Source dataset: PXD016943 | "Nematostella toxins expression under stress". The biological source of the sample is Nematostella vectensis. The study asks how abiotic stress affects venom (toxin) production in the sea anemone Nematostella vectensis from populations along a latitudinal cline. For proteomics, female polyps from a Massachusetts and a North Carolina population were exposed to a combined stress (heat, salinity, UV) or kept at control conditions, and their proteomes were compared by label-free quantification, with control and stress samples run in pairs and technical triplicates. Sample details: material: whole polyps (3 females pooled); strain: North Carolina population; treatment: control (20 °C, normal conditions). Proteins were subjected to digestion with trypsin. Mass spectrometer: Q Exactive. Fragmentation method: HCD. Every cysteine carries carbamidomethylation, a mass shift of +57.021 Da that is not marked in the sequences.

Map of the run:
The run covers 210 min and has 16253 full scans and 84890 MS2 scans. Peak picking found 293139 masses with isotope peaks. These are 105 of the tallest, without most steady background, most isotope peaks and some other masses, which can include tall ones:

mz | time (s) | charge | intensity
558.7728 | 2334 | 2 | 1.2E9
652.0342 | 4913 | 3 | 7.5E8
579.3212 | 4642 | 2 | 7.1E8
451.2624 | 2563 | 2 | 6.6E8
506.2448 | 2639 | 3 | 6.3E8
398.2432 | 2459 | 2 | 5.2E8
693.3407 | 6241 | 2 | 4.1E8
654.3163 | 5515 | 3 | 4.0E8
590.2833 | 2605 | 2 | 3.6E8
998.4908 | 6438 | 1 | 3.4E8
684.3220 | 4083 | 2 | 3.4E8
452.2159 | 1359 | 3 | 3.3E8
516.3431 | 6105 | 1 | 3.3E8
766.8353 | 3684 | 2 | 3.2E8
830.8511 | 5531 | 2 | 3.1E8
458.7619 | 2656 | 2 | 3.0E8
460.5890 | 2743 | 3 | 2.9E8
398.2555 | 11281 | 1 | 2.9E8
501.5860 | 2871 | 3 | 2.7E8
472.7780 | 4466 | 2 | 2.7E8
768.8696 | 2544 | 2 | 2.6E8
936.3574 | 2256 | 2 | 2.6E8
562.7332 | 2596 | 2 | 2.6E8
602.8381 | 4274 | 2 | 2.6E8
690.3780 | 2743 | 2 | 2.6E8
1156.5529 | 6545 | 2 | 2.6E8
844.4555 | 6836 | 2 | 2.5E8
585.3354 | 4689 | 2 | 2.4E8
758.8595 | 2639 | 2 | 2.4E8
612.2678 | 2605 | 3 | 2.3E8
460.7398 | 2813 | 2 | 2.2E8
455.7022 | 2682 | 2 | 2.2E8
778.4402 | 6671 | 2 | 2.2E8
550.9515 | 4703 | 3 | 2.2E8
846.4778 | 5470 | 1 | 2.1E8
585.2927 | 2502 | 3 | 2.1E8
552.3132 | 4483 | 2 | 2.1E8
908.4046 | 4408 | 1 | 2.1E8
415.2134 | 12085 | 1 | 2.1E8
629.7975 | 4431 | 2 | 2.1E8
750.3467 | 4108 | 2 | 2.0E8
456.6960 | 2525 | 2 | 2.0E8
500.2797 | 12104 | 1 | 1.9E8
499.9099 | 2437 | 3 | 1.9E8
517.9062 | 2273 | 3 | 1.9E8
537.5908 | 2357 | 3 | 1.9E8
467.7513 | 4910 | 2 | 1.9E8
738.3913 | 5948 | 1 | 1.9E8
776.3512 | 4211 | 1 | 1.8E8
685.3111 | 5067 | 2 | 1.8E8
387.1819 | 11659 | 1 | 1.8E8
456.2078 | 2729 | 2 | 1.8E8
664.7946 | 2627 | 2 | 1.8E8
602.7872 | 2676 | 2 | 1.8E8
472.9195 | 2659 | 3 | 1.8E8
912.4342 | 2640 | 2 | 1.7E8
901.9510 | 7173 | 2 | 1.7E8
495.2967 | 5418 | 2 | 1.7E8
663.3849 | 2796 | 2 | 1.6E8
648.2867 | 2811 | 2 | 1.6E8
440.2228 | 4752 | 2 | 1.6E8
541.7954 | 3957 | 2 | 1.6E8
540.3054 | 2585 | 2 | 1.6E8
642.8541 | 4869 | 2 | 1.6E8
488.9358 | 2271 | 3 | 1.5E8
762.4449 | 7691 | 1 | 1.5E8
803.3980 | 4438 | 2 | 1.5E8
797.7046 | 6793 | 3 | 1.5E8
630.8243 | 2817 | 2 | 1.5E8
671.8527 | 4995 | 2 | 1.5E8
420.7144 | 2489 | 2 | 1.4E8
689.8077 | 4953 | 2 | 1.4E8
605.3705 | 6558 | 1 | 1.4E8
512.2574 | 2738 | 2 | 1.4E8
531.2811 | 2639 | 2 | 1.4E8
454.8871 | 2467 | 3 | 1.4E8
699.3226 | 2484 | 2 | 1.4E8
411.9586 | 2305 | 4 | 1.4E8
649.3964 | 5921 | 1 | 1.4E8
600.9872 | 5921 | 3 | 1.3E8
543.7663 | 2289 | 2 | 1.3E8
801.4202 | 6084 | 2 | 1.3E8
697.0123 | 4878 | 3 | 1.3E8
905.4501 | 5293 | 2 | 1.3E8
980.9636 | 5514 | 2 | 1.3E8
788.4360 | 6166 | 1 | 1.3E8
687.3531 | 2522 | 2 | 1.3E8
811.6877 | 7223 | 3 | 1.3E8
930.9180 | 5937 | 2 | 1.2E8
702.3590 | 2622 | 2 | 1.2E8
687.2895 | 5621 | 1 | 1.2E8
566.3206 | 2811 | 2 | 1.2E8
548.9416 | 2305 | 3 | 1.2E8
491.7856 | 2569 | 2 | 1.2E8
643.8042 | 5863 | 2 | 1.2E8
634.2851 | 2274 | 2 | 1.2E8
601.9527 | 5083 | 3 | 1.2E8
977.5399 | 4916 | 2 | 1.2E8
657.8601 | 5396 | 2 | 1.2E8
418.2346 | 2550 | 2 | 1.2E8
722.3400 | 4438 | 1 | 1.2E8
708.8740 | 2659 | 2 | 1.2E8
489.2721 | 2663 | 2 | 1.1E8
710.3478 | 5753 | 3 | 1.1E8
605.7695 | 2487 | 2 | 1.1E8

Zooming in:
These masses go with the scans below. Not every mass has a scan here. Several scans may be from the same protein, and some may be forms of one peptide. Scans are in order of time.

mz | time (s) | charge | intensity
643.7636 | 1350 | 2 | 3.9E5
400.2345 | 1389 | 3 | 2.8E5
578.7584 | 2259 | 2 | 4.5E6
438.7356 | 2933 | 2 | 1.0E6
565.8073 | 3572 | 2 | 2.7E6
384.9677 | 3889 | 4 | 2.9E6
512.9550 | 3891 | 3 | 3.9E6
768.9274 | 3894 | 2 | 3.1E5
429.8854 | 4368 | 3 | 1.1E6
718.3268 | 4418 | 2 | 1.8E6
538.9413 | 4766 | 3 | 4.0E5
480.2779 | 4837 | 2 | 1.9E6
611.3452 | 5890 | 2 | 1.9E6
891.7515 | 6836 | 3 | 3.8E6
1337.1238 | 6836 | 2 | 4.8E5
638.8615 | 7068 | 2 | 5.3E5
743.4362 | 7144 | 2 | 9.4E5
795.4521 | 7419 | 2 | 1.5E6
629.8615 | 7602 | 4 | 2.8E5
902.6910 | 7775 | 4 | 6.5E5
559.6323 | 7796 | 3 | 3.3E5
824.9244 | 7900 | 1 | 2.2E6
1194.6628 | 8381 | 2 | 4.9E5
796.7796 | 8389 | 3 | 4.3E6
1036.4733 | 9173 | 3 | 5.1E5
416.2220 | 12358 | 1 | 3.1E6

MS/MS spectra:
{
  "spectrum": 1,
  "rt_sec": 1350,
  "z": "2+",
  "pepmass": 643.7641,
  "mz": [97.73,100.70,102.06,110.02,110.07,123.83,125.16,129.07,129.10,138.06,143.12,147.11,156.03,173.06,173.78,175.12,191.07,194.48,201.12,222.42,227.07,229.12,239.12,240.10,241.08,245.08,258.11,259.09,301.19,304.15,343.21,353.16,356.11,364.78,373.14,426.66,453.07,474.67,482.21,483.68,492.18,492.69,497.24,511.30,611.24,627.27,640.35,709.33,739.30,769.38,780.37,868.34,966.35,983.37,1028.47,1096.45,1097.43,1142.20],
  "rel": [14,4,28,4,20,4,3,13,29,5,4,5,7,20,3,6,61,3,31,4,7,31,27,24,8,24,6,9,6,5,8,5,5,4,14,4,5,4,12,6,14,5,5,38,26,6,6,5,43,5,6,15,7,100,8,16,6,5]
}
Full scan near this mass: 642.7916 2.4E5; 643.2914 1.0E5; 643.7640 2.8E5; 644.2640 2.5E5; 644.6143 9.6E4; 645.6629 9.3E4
Best hit: THNEEQEDIDG [0.99]
Protein: Pyruvate kinase (NEMVEDRAFT_v1g157664, A7RER9)
Peak identities: 983.37 (b8); 191.07 (y2); 739.30 (b6); 229.12 (internal DI); 201.12 (internal DI-28); 102.06 (immonium E); 239.12 (b2); 611.24 (b5); 245.08 (internal ED); 240.10 (internal EQ-18); 173.06 (y2-18); 110.07 (immonium H); 1096.45 (b9); 868.34 (b7); 373.14 (internal NEE); 492.18 (b8^2); 259.09 (internal EE); 241.08 (internal EE-18); 966.35 (b8-17); 227.07 (internal ED-18); 258.11 (internal EQ); 353.16 (b3); 304.15 (y3)

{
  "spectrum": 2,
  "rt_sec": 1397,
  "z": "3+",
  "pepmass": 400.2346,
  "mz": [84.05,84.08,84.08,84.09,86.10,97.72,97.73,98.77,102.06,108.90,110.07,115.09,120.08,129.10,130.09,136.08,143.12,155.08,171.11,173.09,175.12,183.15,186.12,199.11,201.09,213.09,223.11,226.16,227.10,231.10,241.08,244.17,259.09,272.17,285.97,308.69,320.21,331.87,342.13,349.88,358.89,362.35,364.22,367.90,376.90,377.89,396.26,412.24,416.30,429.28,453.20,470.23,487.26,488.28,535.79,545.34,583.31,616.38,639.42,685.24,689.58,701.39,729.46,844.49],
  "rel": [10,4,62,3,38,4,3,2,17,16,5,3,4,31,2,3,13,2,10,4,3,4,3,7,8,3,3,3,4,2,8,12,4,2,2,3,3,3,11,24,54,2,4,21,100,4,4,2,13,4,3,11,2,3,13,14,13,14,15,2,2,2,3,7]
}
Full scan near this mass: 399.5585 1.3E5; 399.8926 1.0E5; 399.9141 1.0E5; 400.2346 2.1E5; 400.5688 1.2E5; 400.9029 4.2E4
Best hit: KPEDIAEIRK [0.99]
Protein: Pyruvate kinase (NEMVEDRAFT_v1g157664, A7RER9)
Peak identities: 84.08 (immonium K-17); 86.10 (immonium L/I); 129.10 (y1-18); 102.06 (immonium E); 616.38 (y5); 545.34 (y4); 535.79 (y9^2); 583.31 (b5); 416.30 (y3); 342.13 (internal PED); 470.23 (b4); 84.05 (immonium E-18); 844.49 (y7); 227.10 (b4-17^2); 453.20 (b4-17); 308.69 (y5^2); 729.46 (y6); 226.16 (b2); 487.26 (y8^2); 130.09 (y1-17)

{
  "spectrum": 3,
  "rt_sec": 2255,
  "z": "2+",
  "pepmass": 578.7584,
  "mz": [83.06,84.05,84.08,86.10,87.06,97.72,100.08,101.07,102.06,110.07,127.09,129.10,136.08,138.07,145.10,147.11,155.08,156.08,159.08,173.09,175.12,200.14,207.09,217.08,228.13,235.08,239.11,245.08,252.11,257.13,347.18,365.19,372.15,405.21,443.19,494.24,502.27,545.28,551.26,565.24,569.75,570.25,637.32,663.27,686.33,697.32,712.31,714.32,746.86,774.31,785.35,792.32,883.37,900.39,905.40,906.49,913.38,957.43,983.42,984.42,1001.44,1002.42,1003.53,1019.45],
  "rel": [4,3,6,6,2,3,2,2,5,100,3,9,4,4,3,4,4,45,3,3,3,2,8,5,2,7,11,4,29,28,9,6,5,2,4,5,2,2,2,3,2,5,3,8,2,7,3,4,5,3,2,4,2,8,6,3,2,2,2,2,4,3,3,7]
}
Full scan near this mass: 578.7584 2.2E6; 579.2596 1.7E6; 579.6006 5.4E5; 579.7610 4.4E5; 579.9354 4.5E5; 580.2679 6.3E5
Best hit: HNLEGYADTH [0.99]
Protein: Pyruvate kinase (NEMVEDRAFT_v1g157664, A7RER9)
Peak identities: 110.07 (immonium H); 156.08 (y1); 252.11 (b2); 257.13 (y2); 239.11 (y2-18); 347.18 (b3-18); 900.39 (b8); 663.27 (y6); 235.08 (b2-17); 1019.45 (y9); 905.40 (y8); 86.10 (immonium L/I); 365.19 (b3); 494.24 (b4); 102.06 (immonium E); 217.08 (internal DT); 570.25 (prec-17^2); 372.15 (y3); 136.08 (immonium Y); 792.32 (y7); 1001.44 (b9); 443.19 (y4); 138.07 (y1-18); 714.32 (b6); 84.05 (immonium E-18); 1002.42 (y9-17); 774.31 (y7-18); 200.14 (internal NL-28); 569.75 (prec-18^2); 883.37 (b8-17); 228.13 (internal NL); 984.42 (b9-18 isotope); 686.33 (a6); 551.26 (b5); 983.42 (b9-18); 785.35 (b7); 87.06 (immonium N)

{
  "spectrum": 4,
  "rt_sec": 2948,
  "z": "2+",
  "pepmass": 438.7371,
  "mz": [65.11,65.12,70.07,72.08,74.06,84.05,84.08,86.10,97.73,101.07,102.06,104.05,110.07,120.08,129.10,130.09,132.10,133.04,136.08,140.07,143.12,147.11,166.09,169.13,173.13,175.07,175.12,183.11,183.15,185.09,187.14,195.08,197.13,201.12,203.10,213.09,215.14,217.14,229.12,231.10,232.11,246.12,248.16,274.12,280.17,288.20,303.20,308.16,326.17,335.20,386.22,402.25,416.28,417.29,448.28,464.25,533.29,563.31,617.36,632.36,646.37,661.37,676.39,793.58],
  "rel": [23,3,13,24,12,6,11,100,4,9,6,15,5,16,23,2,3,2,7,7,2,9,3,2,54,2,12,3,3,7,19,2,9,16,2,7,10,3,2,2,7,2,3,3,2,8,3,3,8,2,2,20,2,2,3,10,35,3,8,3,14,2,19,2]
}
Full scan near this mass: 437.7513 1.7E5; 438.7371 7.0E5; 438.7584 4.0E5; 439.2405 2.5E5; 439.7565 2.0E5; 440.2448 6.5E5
Best hit: ETIMNIR [0.80]; alternatively anything else [0.20]
Protein: Pyruvate kinase (NEMVEDRAFT_v1g157664, A7RER9), if the peptide is right
Peak identities: 86.10 (immonium L/I); 533.29 (y4); 402.25 (y3); 104.05 (immonium M); 646.37 (y5); 74.06 (immonium T); 175.12 (y1); 326.17 (b3-18); 288.20 (y2); 213.09 (b2-18); 84.05 (immonium E-18); 102.06 (a1); 231.10 (b2); 203.10 (a2)

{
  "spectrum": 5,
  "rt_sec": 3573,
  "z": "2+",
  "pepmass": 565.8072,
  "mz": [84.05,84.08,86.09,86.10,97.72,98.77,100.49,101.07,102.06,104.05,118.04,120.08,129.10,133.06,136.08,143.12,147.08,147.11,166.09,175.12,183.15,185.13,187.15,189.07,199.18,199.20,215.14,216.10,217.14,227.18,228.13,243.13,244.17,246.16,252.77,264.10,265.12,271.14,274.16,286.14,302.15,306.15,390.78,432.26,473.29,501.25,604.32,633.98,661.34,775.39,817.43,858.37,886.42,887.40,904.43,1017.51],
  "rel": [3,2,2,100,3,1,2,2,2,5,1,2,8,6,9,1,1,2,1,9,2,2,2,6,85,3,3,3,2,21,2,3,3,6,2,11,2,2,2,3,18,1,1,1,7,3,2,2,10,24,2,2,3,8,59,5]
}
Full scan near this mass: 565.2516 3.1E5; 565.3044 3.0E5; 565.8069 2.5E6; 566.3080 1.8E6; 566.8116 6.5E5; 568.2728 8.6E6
Best hit: LIENGMNIAR [0.99]
Protein: Pyruvate kinase (NEMVEDRAFT_v1g157664, A7RER9)
Peak identities: 86.10 (immonium L/I); 199.18 (a2); 904.43 (y8); 775.39 (y7); 227.18 (b2); 661.34 (y6); 175.12 (y1); 887.40 (y8-17); 473.29 (y4); 189.07 (internal GM); 246.16 (y2); 104.05 (immonium M); 1017.51 (y9); 886.42 (y8-18); 243.13 (internal IE); 215.14 (internal IE-28); 84.05 (immonium E-18); 102.06 (immonium E); 604.32 (y5); 228.13 (internal NI); 185.13 (internal IA)

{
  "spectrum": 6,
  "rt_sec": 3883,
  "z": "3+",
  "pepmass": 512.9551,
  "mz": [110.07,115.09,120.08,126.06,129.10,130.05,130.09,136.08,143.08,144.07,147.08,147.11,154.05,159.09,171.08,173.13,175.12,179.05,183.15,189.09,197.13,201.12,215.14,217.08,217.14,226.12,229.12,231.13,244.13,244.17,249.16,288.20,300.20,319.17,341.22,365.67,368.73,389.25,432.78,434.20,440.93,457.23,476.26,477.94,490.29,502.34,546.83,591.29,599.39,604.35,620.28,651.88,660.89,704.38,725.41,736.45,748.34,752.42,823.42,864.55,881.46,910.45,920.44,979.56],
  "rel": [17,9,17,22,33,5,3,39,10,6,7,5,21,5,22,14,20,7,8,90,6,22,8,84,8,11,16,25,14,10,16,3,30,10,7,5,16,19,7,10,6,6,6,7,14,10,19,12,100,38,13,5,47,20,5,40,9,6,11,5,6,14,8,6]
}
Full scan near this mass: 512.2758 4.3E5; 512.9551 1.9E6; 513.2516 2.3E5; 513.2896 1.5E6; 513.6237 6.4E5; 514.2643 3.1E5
Best hit: SELDIDKHPLTIR [0.99]
Protein: Pyruvate kinase (NEMVEDRAFT_v1g157664, A7RER9)
Peak identities: 599.39 (y5); 189.09 (a2); 217.08 (b2); 660.89 (y11^2); 736.45 (y6); 604.35 (y10^2); 300.20 (y5^2); 201.12 (internal LD-28); 175.12 (y1); 546.83 (y9^2); 389.25 (y3); 110.07 (immonium H); 229.12 (internal LD); 368.73 (y6^2); 244.13 (internal DK); 490.29 (y8^2); 502.34 (y4); 215.14 (internal LT); 432.78 (y7^2); 457.23 (internal LDID); 197.13 (internal LT-18); 440.93 (y11^3); 979.56 (y8); 725.41 (y12^2); 288.20 (y2)

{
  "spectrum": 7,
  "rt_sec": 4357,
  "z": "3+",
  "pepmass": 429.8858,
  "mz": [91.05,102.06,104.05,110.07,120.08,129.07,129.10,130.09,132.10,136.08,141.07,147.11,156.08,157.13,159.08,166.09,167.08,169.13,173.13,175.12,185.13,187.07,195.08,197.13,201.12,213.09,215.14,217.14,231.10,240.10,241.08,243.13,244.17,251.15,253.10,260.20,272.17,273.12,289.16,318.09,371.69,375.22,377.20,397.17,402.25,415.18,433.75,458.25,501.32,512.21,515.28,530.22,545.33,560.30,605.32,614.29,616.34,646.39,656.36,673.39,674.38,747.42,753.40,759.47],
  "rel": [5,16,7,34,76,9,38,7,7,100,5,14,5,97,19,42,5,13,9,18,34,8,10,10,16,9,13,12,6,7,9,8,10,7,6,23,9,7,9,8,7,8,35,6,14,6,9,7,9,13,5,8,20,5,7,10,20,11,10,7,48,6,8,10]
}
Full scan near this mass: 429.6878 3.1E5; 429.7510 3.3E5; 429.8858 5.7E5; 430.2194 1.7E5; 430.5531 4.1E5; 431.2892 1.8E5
Best hit: EEYLHDVLNR [0.99]
Protein: Pyruvate kinase (NEMVEDRAFT_v1g157664, A7RER9)
Peak identities: 136.08 (immonium Y); 377.20 (y6^2); 110.07 (immonium H); 616.34 (y5); 175.12 (y1); 102.06 (a1); 402.25 (y3); 501.32 (y4); 289.16 (y2); 241.08 (b2-18); 433.75 (y7^2); 753.40 (y6); 231.10 (a2); 515.28 (y8^2)

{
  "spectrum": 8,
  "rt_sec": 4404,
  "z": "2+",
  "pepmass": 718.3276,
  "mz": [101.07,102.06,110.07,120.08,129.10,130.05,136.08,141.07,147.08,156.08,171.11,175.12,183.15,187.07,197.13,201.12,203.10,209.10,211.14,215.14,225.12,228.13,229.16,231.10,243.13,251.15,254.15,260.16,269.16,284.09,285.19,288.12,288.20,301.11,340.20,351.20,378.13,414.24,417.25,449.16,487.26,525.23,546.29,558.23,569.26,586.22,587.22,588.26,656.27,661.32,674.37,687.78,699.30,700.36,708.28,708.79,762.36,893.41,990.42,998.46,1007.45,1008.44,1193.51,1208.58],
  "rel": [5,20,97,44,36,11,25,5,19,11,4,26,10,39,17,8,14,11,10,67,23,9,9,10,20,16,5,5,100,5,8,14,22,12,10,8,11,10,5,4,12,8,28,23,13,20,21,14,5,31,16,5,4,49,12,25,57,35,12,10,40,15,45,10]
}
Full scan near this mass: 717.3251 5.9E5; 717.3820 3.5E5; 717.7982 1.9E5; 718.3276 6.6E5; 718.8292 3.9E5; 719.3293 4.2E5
Best hit: ELGENMTDEELR [0.99]
Protein: EF-hand domain-containing protein (NEMVEDRAFT_v1g226527, A7RU39)
Peak identities: 215.14 (a2); 762.36 (y6); 1193.51 (y10); 1007.45 (y8); 893.41 (y7); 661.32 (y5); 546.29 (y4); 175.12 (y1); 225.12 (b2-18); 288.20 (y2); 243.13 (b2); 102.06 (a1); 588.26 (y10-18^2); 301.11 (internal GEN); 990.42 (y8-17); 525.23 (b5-18); 417.25 (y3); 656.27 (b6-18)

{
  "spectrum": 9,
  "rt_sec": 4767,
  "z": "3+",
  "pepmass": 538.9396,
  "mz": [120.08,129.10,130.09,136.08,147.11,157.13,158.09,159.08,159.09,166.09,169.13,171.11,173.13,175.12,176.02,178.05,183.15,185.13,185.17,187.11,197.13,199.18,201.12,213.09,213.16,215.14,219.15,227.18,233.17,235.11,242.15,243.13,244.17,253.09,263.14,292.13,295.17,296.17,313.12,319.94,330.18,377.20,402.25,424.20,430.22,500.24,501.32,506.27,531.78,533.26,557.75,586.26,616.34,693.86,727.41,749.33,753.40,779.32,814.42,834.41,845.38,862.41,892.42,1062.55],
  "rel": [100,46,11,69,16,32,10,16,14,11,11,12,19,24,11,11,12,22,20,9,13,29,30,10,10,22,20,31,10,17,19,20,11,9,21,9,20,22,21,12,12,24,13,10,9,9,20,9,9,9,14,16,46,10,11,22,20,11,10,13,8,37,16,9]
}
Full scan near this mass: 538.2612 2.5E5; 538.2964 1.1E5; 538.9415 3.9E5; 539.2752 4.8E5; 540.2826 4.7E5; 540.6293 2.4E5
Relative to scan 7, this peptide measures about 327.16 Da heavier. The peaks in common include scan 7's y1, y3, y4, y5, y6 and y6^2.
Best hit: [+43.0058]-GAREEYLHDVLNR [0.50]; alternatively anything else [0.50]
Protein: Pyruvate kinase (NEMVEDRAFT_v1g157664, A7RER9), if the peptide is right
Peak identities: 136.08 (immonium Y); 616.34 (y5); 862.41 (b7); 377.20 (y6^2); 175.12 (y1); 749.33 (b6); 753.40 (y6); 501.32 (y4); 586.26 (b5); 557.75 (b9^2); 834.41 (a7); 402.25 (y3); 158.09 (y1-17); 506.27 (y8-18^2); 533.26 (prec-17^3); 500.24 (b8^2); 845.38 (b7-17)

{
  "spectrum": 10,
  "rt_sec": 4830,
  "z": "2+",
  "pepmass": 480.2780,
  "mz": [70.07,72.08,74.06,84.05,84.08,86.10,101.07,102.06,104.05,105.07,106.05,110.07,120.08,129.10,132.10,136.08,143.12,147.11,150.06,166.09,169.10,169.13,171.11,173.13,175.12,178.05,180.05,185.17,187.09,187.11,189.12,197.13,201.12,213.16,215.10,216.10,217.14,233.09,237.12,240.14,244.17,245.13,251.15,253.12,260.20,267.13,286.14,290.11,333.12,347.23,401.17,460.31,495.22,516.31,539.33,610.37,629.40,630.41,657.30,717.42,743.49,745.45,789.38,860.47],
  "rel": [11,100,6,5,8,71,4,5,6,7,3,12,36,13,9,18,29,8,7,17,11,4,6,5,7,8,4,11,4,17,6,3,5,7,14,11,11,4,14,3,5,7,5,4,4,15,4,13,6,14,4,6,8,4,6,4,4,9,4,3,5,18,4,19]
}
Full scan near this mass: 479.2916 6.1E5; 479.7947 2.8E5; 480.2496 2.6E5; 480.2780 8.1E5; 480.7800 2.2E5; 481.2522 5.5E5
Best hit: VDDGLISLK [0.99]
Protein: Pyruvate kinase (NEMVEDRAFT_v1g157664, A7RER9)
Peak identities: 72.08 (immonium V); 86.10 (immonium L/I); 860.47 (y8); 745.45 (y7); 187.11 (a2); 347.23 (y3); 215.10 (b2); 129.10 (y1-18); 630.41 (y6); 147.11 (y1); 84.08 (immonium K-17); 460.31 (y4); 286.14 (internal DGL); 401.17 (internal DDGL); 260.20 (y2)

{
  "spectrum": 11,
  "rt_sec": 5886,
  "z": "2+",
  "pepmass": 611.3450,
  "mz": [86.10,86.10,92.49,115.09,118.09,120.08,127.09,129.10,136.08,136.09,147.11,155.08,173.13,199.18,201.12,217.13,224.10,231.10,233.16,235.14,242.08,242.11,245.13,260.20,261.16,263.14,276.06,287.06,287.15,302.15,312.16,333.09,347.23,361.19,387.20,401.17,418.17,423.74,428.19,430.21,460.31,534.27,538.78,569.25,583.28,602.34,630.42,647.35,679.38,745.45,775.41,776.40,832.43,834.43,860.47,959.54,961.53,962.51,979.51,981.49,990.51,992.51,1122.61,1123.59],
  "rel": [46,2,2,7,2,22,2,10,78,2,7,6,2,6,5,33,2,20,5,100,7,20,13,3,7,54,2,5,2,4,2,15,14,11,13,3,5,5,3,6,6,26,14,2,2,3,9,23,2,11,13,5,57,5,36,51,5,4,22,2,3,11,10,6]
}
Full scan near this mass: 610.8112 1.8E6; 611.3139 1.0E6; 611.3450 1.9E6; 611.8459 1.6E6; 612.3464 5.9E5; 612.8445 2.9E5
Against scan 10, the neutral mass is about 262.13 Da heavier. The peaks in common include scan 10's y1, y2, y3, y4, y6, y7 and y8.
Best hit: VYVDDGLISLK [0.99]
Protein: Pyruvate kinase (NEMVEDRAFT_v1g157664, A7RER9)
Peak identities: 235.14 (a2); 136.08 (immonium Y); 263.14 (b2); 959.54 (y9); 86.10 (immonium L/I); 860.47 (y8); 347.23 (y3); 245.13 (b2-18); 745.45 (y7); 1122.61 (y10); 129.10 (y1-18); 630.42 (y6); 147.11 (y1); 460.31 (y4); 201.12 (internal IS); 401.17 (internal DDGL); 602.34 (prec-18^2); 260.20 (y2); 173.13 (internal IS-28)

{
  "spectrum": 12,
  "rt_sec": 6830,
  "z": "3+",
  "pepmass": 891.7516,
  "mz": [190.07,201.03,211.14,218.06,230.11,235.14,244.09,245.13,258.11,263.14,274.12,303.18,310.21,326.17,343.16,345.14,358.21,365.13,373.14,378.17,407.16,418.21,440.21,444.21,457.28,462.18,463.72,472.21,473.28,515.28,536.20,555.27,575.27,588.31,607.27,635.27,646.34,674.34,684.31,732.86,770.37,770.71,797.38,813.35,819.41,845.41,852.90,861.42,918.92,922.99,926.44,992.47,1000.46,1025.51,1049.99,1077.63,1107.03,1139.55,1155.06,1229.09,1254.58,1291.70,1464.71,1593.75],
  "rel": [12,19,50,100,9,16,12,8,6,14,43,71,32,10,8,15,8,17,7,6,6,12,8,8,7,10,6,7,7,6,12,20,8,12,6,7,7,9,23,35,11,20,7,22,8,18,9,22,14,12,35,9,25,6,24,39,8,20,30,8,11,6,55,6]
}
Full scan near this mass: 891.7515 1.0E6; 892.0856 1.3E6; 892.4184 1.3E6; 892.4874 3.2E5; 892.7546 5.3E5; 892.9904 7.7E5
Best hit: GCFPIVYDQEPLDNVLEEHDQR [0.99]
Protein: Pyruvate kinase (NEMVEDRAFT_v1g157664, A7RER9)
Peak identities: 218.06 (b2); 303.18 (y2); 1464.71 (y12); 211.14 (internal PI); 732.86 (y12^2); 926.44 (y7); 310.21 (internal PIV); 1155.06 (y19^2); 1000.46 (y16^2); 1049.99 (y17^2); 684.31 (y5); 861.42 (y14^2); 813.35 (y6); 555.27 (y4); 1139.55 (y9); 770.71 (y19^3 isotope); 365.13 (b3); 235.14 (internal VY-28); 918.92 (y15^2); 263.14 (internal VY); 244.09 (internal DQ); 190.07 (a2); 536.20 (internal YDQE); 418.21 (y3); 588.31 (internal PIVYD); 1254.58 (y10); 770.37 (y19^3); 462.18 (b4); 326.17 (internal PLD); 852.90 (y14-17^2); 674.34 (b6); 230.11 (internal QE-28); 575.27 (b5); 440.21 (internal PLDN); 343.16 (internal LDN); 245.13 (internal FP); 358.21 (internal FPI); 373.14 (internal DQE); 797.38 (y13^2); 646.34 (a6); 473.28 (internal PIVY); 457.28 (internal FPIV); 258.11 (internal QE); 378.17 (internal VYD); 1593.75 (y13); 407.16 (internal YDQ); 463.72 (y7^2); 1025.51 (y8)

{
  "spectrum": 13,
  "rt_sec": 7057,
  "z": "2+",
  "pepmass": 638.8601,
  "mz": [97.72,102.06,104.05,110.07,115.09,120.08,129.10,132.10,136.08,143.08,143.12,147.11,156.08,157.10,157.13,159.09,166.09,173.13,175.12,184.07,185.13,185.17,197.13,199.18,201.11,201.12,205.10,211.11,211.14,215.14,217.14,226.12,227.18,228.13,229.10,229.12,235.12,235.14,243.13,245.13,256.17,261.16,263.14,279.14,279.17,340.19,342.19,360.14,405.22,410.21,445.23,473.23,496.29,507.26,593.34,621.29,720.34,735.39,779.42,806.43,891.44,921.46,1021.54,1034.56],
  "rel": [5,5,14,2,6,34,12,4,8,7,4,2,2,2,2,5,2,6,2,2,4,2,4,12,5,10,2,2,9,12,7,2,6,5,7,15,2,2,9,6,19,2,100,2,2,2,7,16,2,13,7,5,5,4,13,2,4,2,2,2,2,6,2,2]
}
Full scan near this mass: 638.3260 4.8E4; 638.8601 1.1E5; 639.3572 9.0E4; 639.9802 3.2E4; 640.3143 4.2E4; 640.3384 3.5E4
Best hit: AALLEWPHAVGI [0.85]; alternatively anything else [0.15]
Protein: Pyruvate kinase (NEMVEDRAFT_v1g157664, A7RER9)
Peak identities: 256.17 (b3); 593.34 (y6); 143.08 (b2); 115.09 (a2); 159.09 (immonium W); 102.06 (immonium E); 496.29 (y5); 132.10 (y1); 779.42 (y7); 110.07 (immonium H)

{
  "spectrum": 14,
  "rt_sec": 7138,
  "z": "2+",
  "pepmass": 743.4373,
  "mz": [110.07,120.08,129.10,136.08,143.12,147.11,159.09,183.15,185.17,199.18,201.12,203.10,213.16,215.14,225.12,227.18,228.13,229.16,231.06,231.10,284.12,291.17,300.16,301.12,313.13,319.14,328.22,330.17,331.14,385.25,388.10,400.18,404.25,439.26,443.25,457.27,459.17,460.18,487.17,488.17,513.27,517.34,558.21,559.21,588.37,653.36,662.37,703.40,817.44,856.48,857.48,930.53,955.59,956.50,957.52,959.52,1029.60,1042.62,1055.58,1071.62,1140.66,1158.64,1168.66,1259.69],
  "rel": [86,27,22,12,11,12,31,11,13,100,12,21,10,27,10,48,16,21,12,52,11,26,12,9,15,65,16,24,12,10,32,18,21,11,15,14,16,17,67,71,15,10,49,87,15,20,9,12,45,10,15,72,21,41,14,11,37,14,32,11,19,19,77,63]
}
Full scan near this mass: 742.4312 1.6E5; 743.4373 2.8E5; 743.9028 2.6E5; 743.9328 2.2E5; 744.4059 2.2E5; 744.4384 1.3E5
Best hit: LITEVLNDALLGSK [0.99]
Protein: Pyruvate kinase (NEMVEDRAFT_v1g157664, A7RER9)
Peak identities: 199.18 (a2); 930.53 (y9); 1259.69 (y12); 227.18 (b2); 817.44 (y8); 1029.60 (y10); 291.17 (y3); 330.17 (internal TEV); 129.10 (y1-18); 404.25 (y4); 1158.64 (y11); 328.22 (b3); 588.37 (y6); 443.25 (internal ITEV); 457.27 (b4); 300.16 (internal DAL); 703.40 (y7); 147.11 (y1); 439.26 (b4-18); 517.34 (y5)

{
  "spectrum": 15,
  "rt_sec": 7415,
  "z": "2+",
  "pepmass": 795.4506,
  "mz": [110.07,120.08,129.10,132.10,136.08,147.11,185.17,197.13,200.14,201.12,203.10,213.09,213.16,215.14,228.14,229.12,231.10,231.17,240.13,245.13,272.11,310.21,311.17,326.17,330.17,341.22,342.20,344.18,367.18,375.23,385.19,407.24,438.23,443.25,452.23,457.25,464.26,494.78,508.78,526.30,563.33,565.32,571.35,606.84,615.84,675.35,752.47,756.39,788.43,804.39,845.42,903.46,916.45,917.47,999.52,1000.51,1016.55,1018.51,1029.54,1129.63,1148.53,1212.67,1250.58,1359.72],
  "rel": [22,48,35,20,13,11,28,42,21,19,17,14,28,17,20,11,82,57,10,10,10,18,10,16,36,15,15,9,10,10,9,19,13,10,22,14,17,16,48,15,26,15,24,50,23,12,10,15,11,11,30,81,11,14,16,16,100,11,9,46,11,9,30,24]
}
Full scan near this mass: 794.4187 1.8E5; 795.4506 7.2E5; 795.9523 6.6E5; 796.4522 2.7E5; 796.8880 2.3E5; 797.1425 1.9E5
Best hit: VLEKGDNFLITEVL [0.99]
Protein: Pyruvate kinase (NEMVEDRAFT_v1g157664, A7RER9)
Peak identities: 1016.55 (b9); 231.10 (internal TE); 903.46 (b8); 231.17 (y2); 606.84 (b11-18^2); 120.08 (immonium F); 508.78 (b9^2); 1129.63 (b10); 197.13 (internal IT-18); 330.17 (internal TEV); 213.16 (b2); 185.17 (a2); 1359.72 (b12); 615.84 (b11^2); 452.23 (b8^2); 132.10 (y1); 201.12 (internal EV-28); 203.10 (internal TE-28); 215.14 (internal IT); 326.17 (internal ITE-18); 999.52 (b9-17); 342.20 (b3); 565.32 (b10^2); 756.39 (b7); 213.09 (internal TE-18); 229.12 (internal EV); 443.25 (y4-18); 344.18 (internal ITE); 1212.67 (b11-18)

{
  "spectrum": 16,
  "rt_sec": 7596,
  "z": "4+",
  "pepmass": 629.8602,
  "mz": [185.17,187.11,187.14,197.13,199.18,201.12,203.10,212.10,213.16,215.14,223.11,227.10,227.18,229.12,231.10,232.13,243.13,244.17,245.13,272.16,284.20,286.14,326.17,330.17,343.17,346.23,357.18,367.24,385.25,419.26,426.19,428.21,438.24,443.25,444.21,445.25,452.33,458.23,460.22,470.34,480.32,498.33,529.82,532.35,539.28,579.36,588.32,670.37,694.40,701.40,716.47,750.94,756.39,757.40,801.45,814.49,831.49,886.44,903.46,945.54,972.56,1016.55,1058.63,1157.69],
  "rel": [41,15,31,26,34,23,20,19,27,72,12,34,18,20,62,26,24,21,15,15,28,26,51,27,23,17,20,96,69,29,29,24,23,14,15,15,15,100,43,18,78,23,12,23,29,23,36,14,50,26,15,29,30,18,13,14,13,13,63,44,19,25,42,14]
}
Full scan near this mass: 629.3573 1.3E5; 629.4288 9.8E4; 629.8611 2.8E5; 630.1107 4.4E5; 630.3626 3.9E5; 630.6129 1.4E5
Relative to scan 15, this peptide measures about 926.53 Da heavier. Recurring here: that scan's b2, b7, b8 and b9. Moved by the same mass: that scan's y1 to 1058.63 (y10 here), y2 to 1157.69 (y11 here).
Best hit: VLEKGDNFLITEVLNDALLGSKK [0.99]
Protein: Pyruvate kinase (NEMVEDRAFT_v1g157664, A7RER9)
Peak identities: 903.46 (b8); 694.40 (y13^2); 945.54 (y9); 1058.63 (y10); 185.17 (a2); 756.39 (b7); 750.94 (y14^2); 419.26 (y4); 284.20 (internal LLG); 213.16 (b2); 330.17 (internal TEV); 1016.55 (b9); 532.35 (y5); 343.17 (internal LND); 579.36 (y11^2); 716.47 (y7); 1157.69 (y11); 443.25 (internal ITEV); 831.49 (y8); 886.44 (b8-17); 529.82 (y10^2)

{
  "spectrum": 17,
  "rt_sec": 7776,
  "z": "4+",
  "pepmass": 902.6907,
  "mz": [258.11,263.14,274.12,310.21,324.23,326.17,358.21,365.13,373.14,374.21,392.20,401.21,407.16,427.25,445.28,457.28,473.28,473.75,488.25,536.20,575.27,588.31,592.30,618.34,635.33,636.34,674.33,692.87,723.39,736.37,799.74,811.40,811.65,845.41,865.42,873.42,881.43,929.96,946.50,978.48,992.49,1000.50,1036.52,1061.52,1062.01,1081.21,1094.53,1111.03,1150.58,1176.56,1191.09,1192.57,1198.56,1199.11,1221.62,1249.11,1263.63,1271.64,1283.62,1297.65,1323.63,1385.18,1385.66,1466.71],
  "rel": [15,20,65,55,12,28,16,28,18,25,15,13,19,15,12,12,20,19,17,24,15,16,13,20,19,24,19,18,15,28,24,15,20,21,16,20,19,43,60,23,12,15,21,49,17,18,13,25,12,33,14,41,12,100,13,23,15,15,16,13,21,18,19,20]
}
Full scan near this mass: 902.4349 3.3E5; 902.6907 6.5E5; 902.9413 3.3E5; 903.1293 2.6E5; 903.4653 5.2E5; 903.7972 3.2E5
Best hit: GCFPIVYDQEPLDNVLEEHDQRLDFALGMGK via the M+2 peak [0.90]
Protein: Pyruvate kinase (NEMVEDRAFT_v1g157664, A7RER9)
Peak identities: 1199.11 (y21^2); 310.21 (internal PIV); 929.96 (y16^2); 365.13 (b3); 326.17 (internal PLD); 536.20 (internal YDQE); 799.74 (y21^3); 1036.52 (y18^2); 873.42 (y15^2); 473.28 (internal PIVY); 618.34 (y11^2); 1466.71 (y25^2); 674.33 (b6); 407.16 (internal YDQ); 1385.18 (y24^2); 1081.21 (y28^3); 373.14 (internal DQE); 488.25 (y5-17); 358.21 (internal FPI); 588.31 (internal PIVYD); 575.27 (b5); 723.39 (y7); 392.20 (y4); 1263.63 (y22^2); 457.28 (internal FPIV); 1150.58 (y20^2)

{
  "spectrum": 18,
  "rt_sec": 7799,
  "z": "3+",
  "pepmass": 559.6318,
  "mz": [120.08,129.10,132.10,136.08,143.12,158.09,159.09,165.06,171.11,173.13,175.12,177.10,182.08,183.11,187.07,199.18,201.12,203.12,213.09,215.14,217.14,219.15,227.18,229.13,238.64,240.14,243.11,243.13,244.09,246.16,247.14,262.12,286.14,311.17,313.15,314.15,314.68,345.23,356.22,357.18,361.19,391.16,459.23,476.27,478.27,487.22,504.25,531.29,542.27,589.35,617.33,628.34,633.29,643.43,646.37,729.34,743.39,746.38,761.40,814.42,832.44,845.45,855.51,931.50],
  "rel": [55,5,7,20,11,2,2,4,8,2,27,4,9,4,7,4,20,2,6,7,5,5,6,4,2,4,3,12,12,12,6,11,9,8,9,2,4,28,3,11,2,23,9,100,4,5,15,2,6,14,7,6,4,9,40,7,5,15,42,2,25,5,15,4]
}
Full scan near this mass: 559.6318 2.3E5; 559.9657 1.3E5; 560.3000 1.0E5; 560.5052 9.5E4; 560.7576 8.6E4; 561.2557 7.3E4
Best hit: FNEILEVADGIMVAR [0.99]
Protein: Pyruvate kinase (NEMVEDRAFT_v1g157664, A7RER9)
Peak identities: 476.27 (y4); 120.08 (immonium F); 761.40 (y7); 646.37 (y6); 345.23 (y3); 175.12 (y1); 832.44 (y8); 391.16 (b3); 746.38 (b6); 504.25 (b4); 589.35 (y5); 243.13 (internal EI); 246.16 (y2); 244.09 (internal NE); 262.12 (b2); 143.12 (internal VA-28); 357.18 (internal NEI); 286.14 (internal VAD); 171.11 (internal VA); 729.34 (b6-17); 617.33 (b5); 187.07 (internal AD); 215.14 (internal EI-28); 227.18 (internal IL); 845.45 (b7); 487.22 (b4-17); 743.39 (y7-18); 229.13 (y2-17); 931.50 (y9); 199.18 (internal IL-28); 814.42 (y8-18); 238.64 (y4^2); 158.09 (y1-17)

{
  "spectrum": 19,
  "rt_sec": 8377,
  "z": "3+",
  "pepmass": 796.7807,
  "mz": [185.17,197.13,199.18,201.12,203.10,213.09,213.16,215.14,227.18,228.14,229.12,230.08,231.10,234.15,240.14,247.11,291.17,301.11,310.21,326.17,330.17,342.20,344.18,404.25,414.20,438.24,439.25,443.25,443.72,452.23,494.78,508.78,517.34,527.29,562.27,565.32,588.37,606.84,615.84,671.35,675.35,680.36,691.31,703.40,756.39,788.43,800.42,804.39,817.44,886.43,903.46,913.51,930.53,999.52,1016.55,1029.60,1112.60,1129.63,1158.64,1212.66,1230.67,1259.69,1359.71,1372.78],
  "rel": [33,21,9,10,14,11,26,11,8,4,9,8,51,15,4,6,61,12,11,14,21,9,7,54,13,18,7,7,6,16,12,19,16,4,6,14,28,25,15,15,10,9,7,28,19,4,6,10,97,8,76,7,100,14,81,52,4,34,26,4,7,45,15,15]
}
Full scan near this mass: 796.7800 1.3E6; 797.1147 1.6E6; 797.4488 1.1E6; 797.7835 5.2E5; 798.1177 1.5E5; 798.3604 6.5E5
Relative to scan 16, the neutral mass is about 128.09 Da lighter. Recurring here: that scan's b2, b7, b8 and b9. Moved by the same mass: that scan's y4 to 291.17 (y3 here), y5 to 404.25 (y4 here), y7 to 588.37 (y6 here), y8 to 703.40 (y7 here), y9 to 817.44 (y8 here).
Best hit: VLEKGDNFLITEVLNDALLGSK [0.99]
Protein: Pyruvate kinase (NEMVEDRAFT_v1g157664, A7RER9)
Peak identities: 930.53 (y9); 817.44 (y8); 1016.55 (b9); 903.46 (b8); 291.17 (y3); 404.25 (y4); 1029.60 (y10); 231.10 (internal TE); 1259.69 (y12); 1129.63 (b10); 185.17 (a2); 588.37 (y6); 703.40 (y7); 1158.64 (y11); 213.16 (b2); 606.84 (b11-18^2); 197.13 (internal IT-18); 330.17 (internal TEV); 508.78 (b9^2); 756.39 (b7); 517.34 (y5); 452.23 (b8^2); 615.84 (b11^2); 234.15 (y2); 1359.71 (b12); 671.35 (b12-18^2); 1372.78 (y13); 326.17 (internal ITE-18); 999.52 (b9-17); 565.32 (b10^2); 203.10 (internal TE-28); 414.20 (internal LNDA); 301.11 (internal NDA); 215.14 (internal IT); 213.09 (internal TE-18); 201.12 (internal EV-28); 229.12 (internal EV); 342.20 (b3); 680.36 (b12^2); 199.18 (internal LI-28); 886.43 (b8-17); 230.08 (internal DN); 227.18 (internal LI); 443.25 (internal ITEV); 1230.67 (b11); 344.18 (internal ITE); 913.51 (y9-17); 800.42 (y8-17); 443.72 (b8-17^2); 228.14 (internal LN); 1212.66 (b11-18); 1112.60 (b10-17)

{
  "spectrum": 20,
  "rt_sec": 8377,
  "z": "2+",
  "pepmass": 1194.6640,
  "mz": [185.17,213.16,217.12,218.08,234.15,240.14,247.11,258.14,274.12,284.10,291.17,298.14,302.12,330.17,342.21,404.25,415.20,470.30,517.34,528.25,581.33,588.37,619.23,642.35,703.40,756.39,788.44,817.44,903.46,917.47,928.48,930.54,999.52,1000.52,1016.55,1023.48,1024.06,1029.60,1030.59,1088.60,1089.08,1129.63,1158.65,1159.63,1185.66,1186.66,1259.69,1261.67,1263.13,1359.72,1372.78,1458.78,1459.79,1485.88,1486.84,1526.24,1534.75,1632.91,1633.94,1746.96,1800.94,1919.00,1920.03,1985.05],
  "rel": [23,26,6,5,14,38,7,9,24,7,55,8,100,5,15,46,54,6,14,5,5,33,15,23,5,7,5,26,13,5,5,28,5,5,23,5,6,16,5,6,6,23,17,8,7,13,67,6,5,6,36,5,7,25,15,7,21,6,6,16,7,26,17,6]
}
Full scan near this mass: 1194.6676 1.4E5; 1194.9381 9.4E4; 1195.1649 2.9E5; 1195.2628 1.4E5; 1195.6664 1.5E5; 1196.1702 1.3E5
Same neutral mass as scan 19, in a different charge state and at about the same time. Recurring here: that scan's y6, y7, y8, y9, y10, y11, y12 and y13.
Best hit: VLEKGDNFLITEVLNDALLGSK [0.99]
Protein: Pyruvate kinase (NEMVEDRAFT_v1g157664, A7RER9)
Peak identities: 1259.69 (y12); 291.17 (y3); 404.25 (y4); 240.14 (internal EK-18); 1372.78 (y13); 588.37 (y6); 930.54 (y9); 213.16 (b2); 817.44 (y8); 1919.00 (y18); 1016.55 (b9); 1129.63 (b10); 642.35 (b6); 185.17 (a2); 1158.65 (y11); 1029.60 (y10); 1746.96 (y16); 342.21 (b3); 517.34 (y5); 234.15 (y2); 903.46 (b8); 258.14 (internal EK); 1459.79 (b13 isotope); 756.39 (b7); 1185.66 (prec-18^2); 1800.94 (b16); 1359.72 (b12); 1632.91 (y15); 217.12 (y2-17); 470.30 (b4); 1024.06 (y19^2); 1985.05 (b18); 1000.52 (b9-17 isotope); 999.52 (b9-17); 330.17 (internal TEV); 1458.78 (b13); 703.40 (y7)

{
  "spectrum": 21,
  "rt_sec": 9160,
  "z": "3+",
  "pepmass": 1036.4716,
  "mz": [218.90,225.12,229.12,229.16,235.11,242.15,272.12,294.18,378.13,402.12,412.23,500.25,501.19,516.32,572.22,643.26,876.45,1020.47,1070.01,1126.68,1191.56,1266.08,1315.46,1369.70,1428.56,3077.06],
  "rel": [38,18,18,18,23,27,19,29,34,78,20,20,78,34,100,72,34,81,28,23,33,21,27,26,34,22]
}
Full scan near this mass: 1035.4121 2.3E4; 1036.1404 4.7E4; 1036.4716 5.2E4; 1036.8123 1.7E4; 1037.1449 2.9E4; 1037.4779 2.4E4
Best hit: ISFDDFNEVMTDWMLDRDPQEEVFK via the M+1 peak [0.60]; alternatively anything else [0.40]
Protein: EF-hand domain-containing protein (NEMVEDRAFT_v1g226527, A7RU39), if the peptide is right
Peak identities: 1020.47 (y16^2); 876.45 (y7); 378.13 (internal FDD); 1191.56 (y19^2); 294.18 (y2); 1070.01 (y17^2); 500.25 (internal LDRD)

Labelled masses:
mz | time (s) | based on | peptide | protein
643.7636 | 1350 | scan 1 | THNEEQEDIDG | Pyruvate kinase (A7RER9)
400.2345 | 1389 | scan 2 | KPEDIAEIRK | Pyruvate kinase (A7RER9)
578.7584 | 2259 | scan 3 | HNLEGYADTH | Pyruvate kinase (A7RER9)
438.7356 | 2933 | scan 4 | ETIMNIR (uncertain) | Pyruvate kinase (A7RER9), if the peptide is right
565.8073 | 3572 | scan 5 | LIENGMNIAR | Pyruvate kinase (A7RER9)
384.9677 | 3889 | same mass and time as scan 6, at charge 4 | SELDIDKHPLTIR | Pyruvate kinase (A7RER9)
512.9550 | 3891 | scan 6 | SELDIDKHPLTIR | Pyruvate kinase (A7RER9)
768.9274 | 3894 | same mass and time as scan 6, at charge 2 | SELDIDKHPLTIR | Pyruvate kinase (A7RER9)
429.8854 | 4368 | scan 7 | EEYLHDVLNR | Pyruvate kinase (A7RER9)
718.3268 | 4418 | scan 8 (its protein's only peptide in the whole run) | ELGENMTDEELR | EF-hand domain-containing protein (A7RU39) (rests on one peptide)
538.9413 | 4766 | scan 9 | [+43.0058]-GAREEYLHDVLNR (uncertain) | Pyruvate kinase (A7RER9), if the peptide is right
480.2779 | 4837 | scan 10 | VDDGLISLK | Pyruvate kinase (A7RER9)
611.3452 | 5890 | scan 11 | VYVDDGLISLK | Pyruvate kinase (A7RER9)
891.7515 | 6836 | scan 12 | GCFPIVYDQEPLDNVLEEHDQR | Pyruvate kinase (A7RER9)
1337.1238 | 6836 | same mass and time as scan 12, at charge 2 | GCFPIVYDQEPLDNVLEEHDQR | Pyruvate kinase (A7RER9)
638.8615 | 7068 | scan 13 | AALLEWPHAVGI | Pyruvate kinase (A7RER9)
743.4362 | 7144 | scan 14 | LITEVLNDALLGSK | Pyruvate kinase (A7RER9)
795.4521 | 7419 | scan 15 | VLEKGDNFLITEVL | Pyruvate kinase (A7RER9)
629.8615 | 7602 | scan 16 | VLEKGDNFLITEVLNDALLGSKK | Pyruvate kinase (A7RER9)
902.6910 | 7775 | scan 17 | GCFPIVYDQEPLDNVLEEHDQRLDFALGMGK via the M+2 peak | Pyruvate kinase (A7RER9)
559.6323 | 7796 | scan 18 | FNEILEVADGIMVAR | Pyruvate kinase (A7RER9)
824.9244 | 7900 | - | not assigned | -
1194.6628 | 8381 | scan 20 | VLEKGDNFLITEVLNDALLGSK | Pyruvate kinase (A7RER9)
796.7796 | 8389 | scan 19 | VLEKGDNFLITEVLNDALLGSK | Pyruvate kinase (A7RER9)
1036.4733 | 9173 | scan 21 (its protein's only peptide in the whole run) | ISFDDFNEVMTDWMLDRDPQEEVFK via the M+1 peak (uncertain) | EF-hand domain-containing protein (A7RU39), if the peptide is right (rests on one peptide)
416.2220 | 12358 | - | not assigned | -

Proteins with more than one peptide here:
- Scans 1, 2, 3, 5, 6, 7, 10, 11, 12, 13, 14, 15, 16, 17, 18, 19 and 20: 16 peptides of Pyruvate kinase (NEMVEDRAFT_v1g157664, A7RER9). These scans cover residues 8-17, 34-46, 67-76, 97-108, 169-202, 242-251, 275-289, 395-404, 463-493 and 546-556 of its 556 residues. Scans 4 and 9 may belong here too.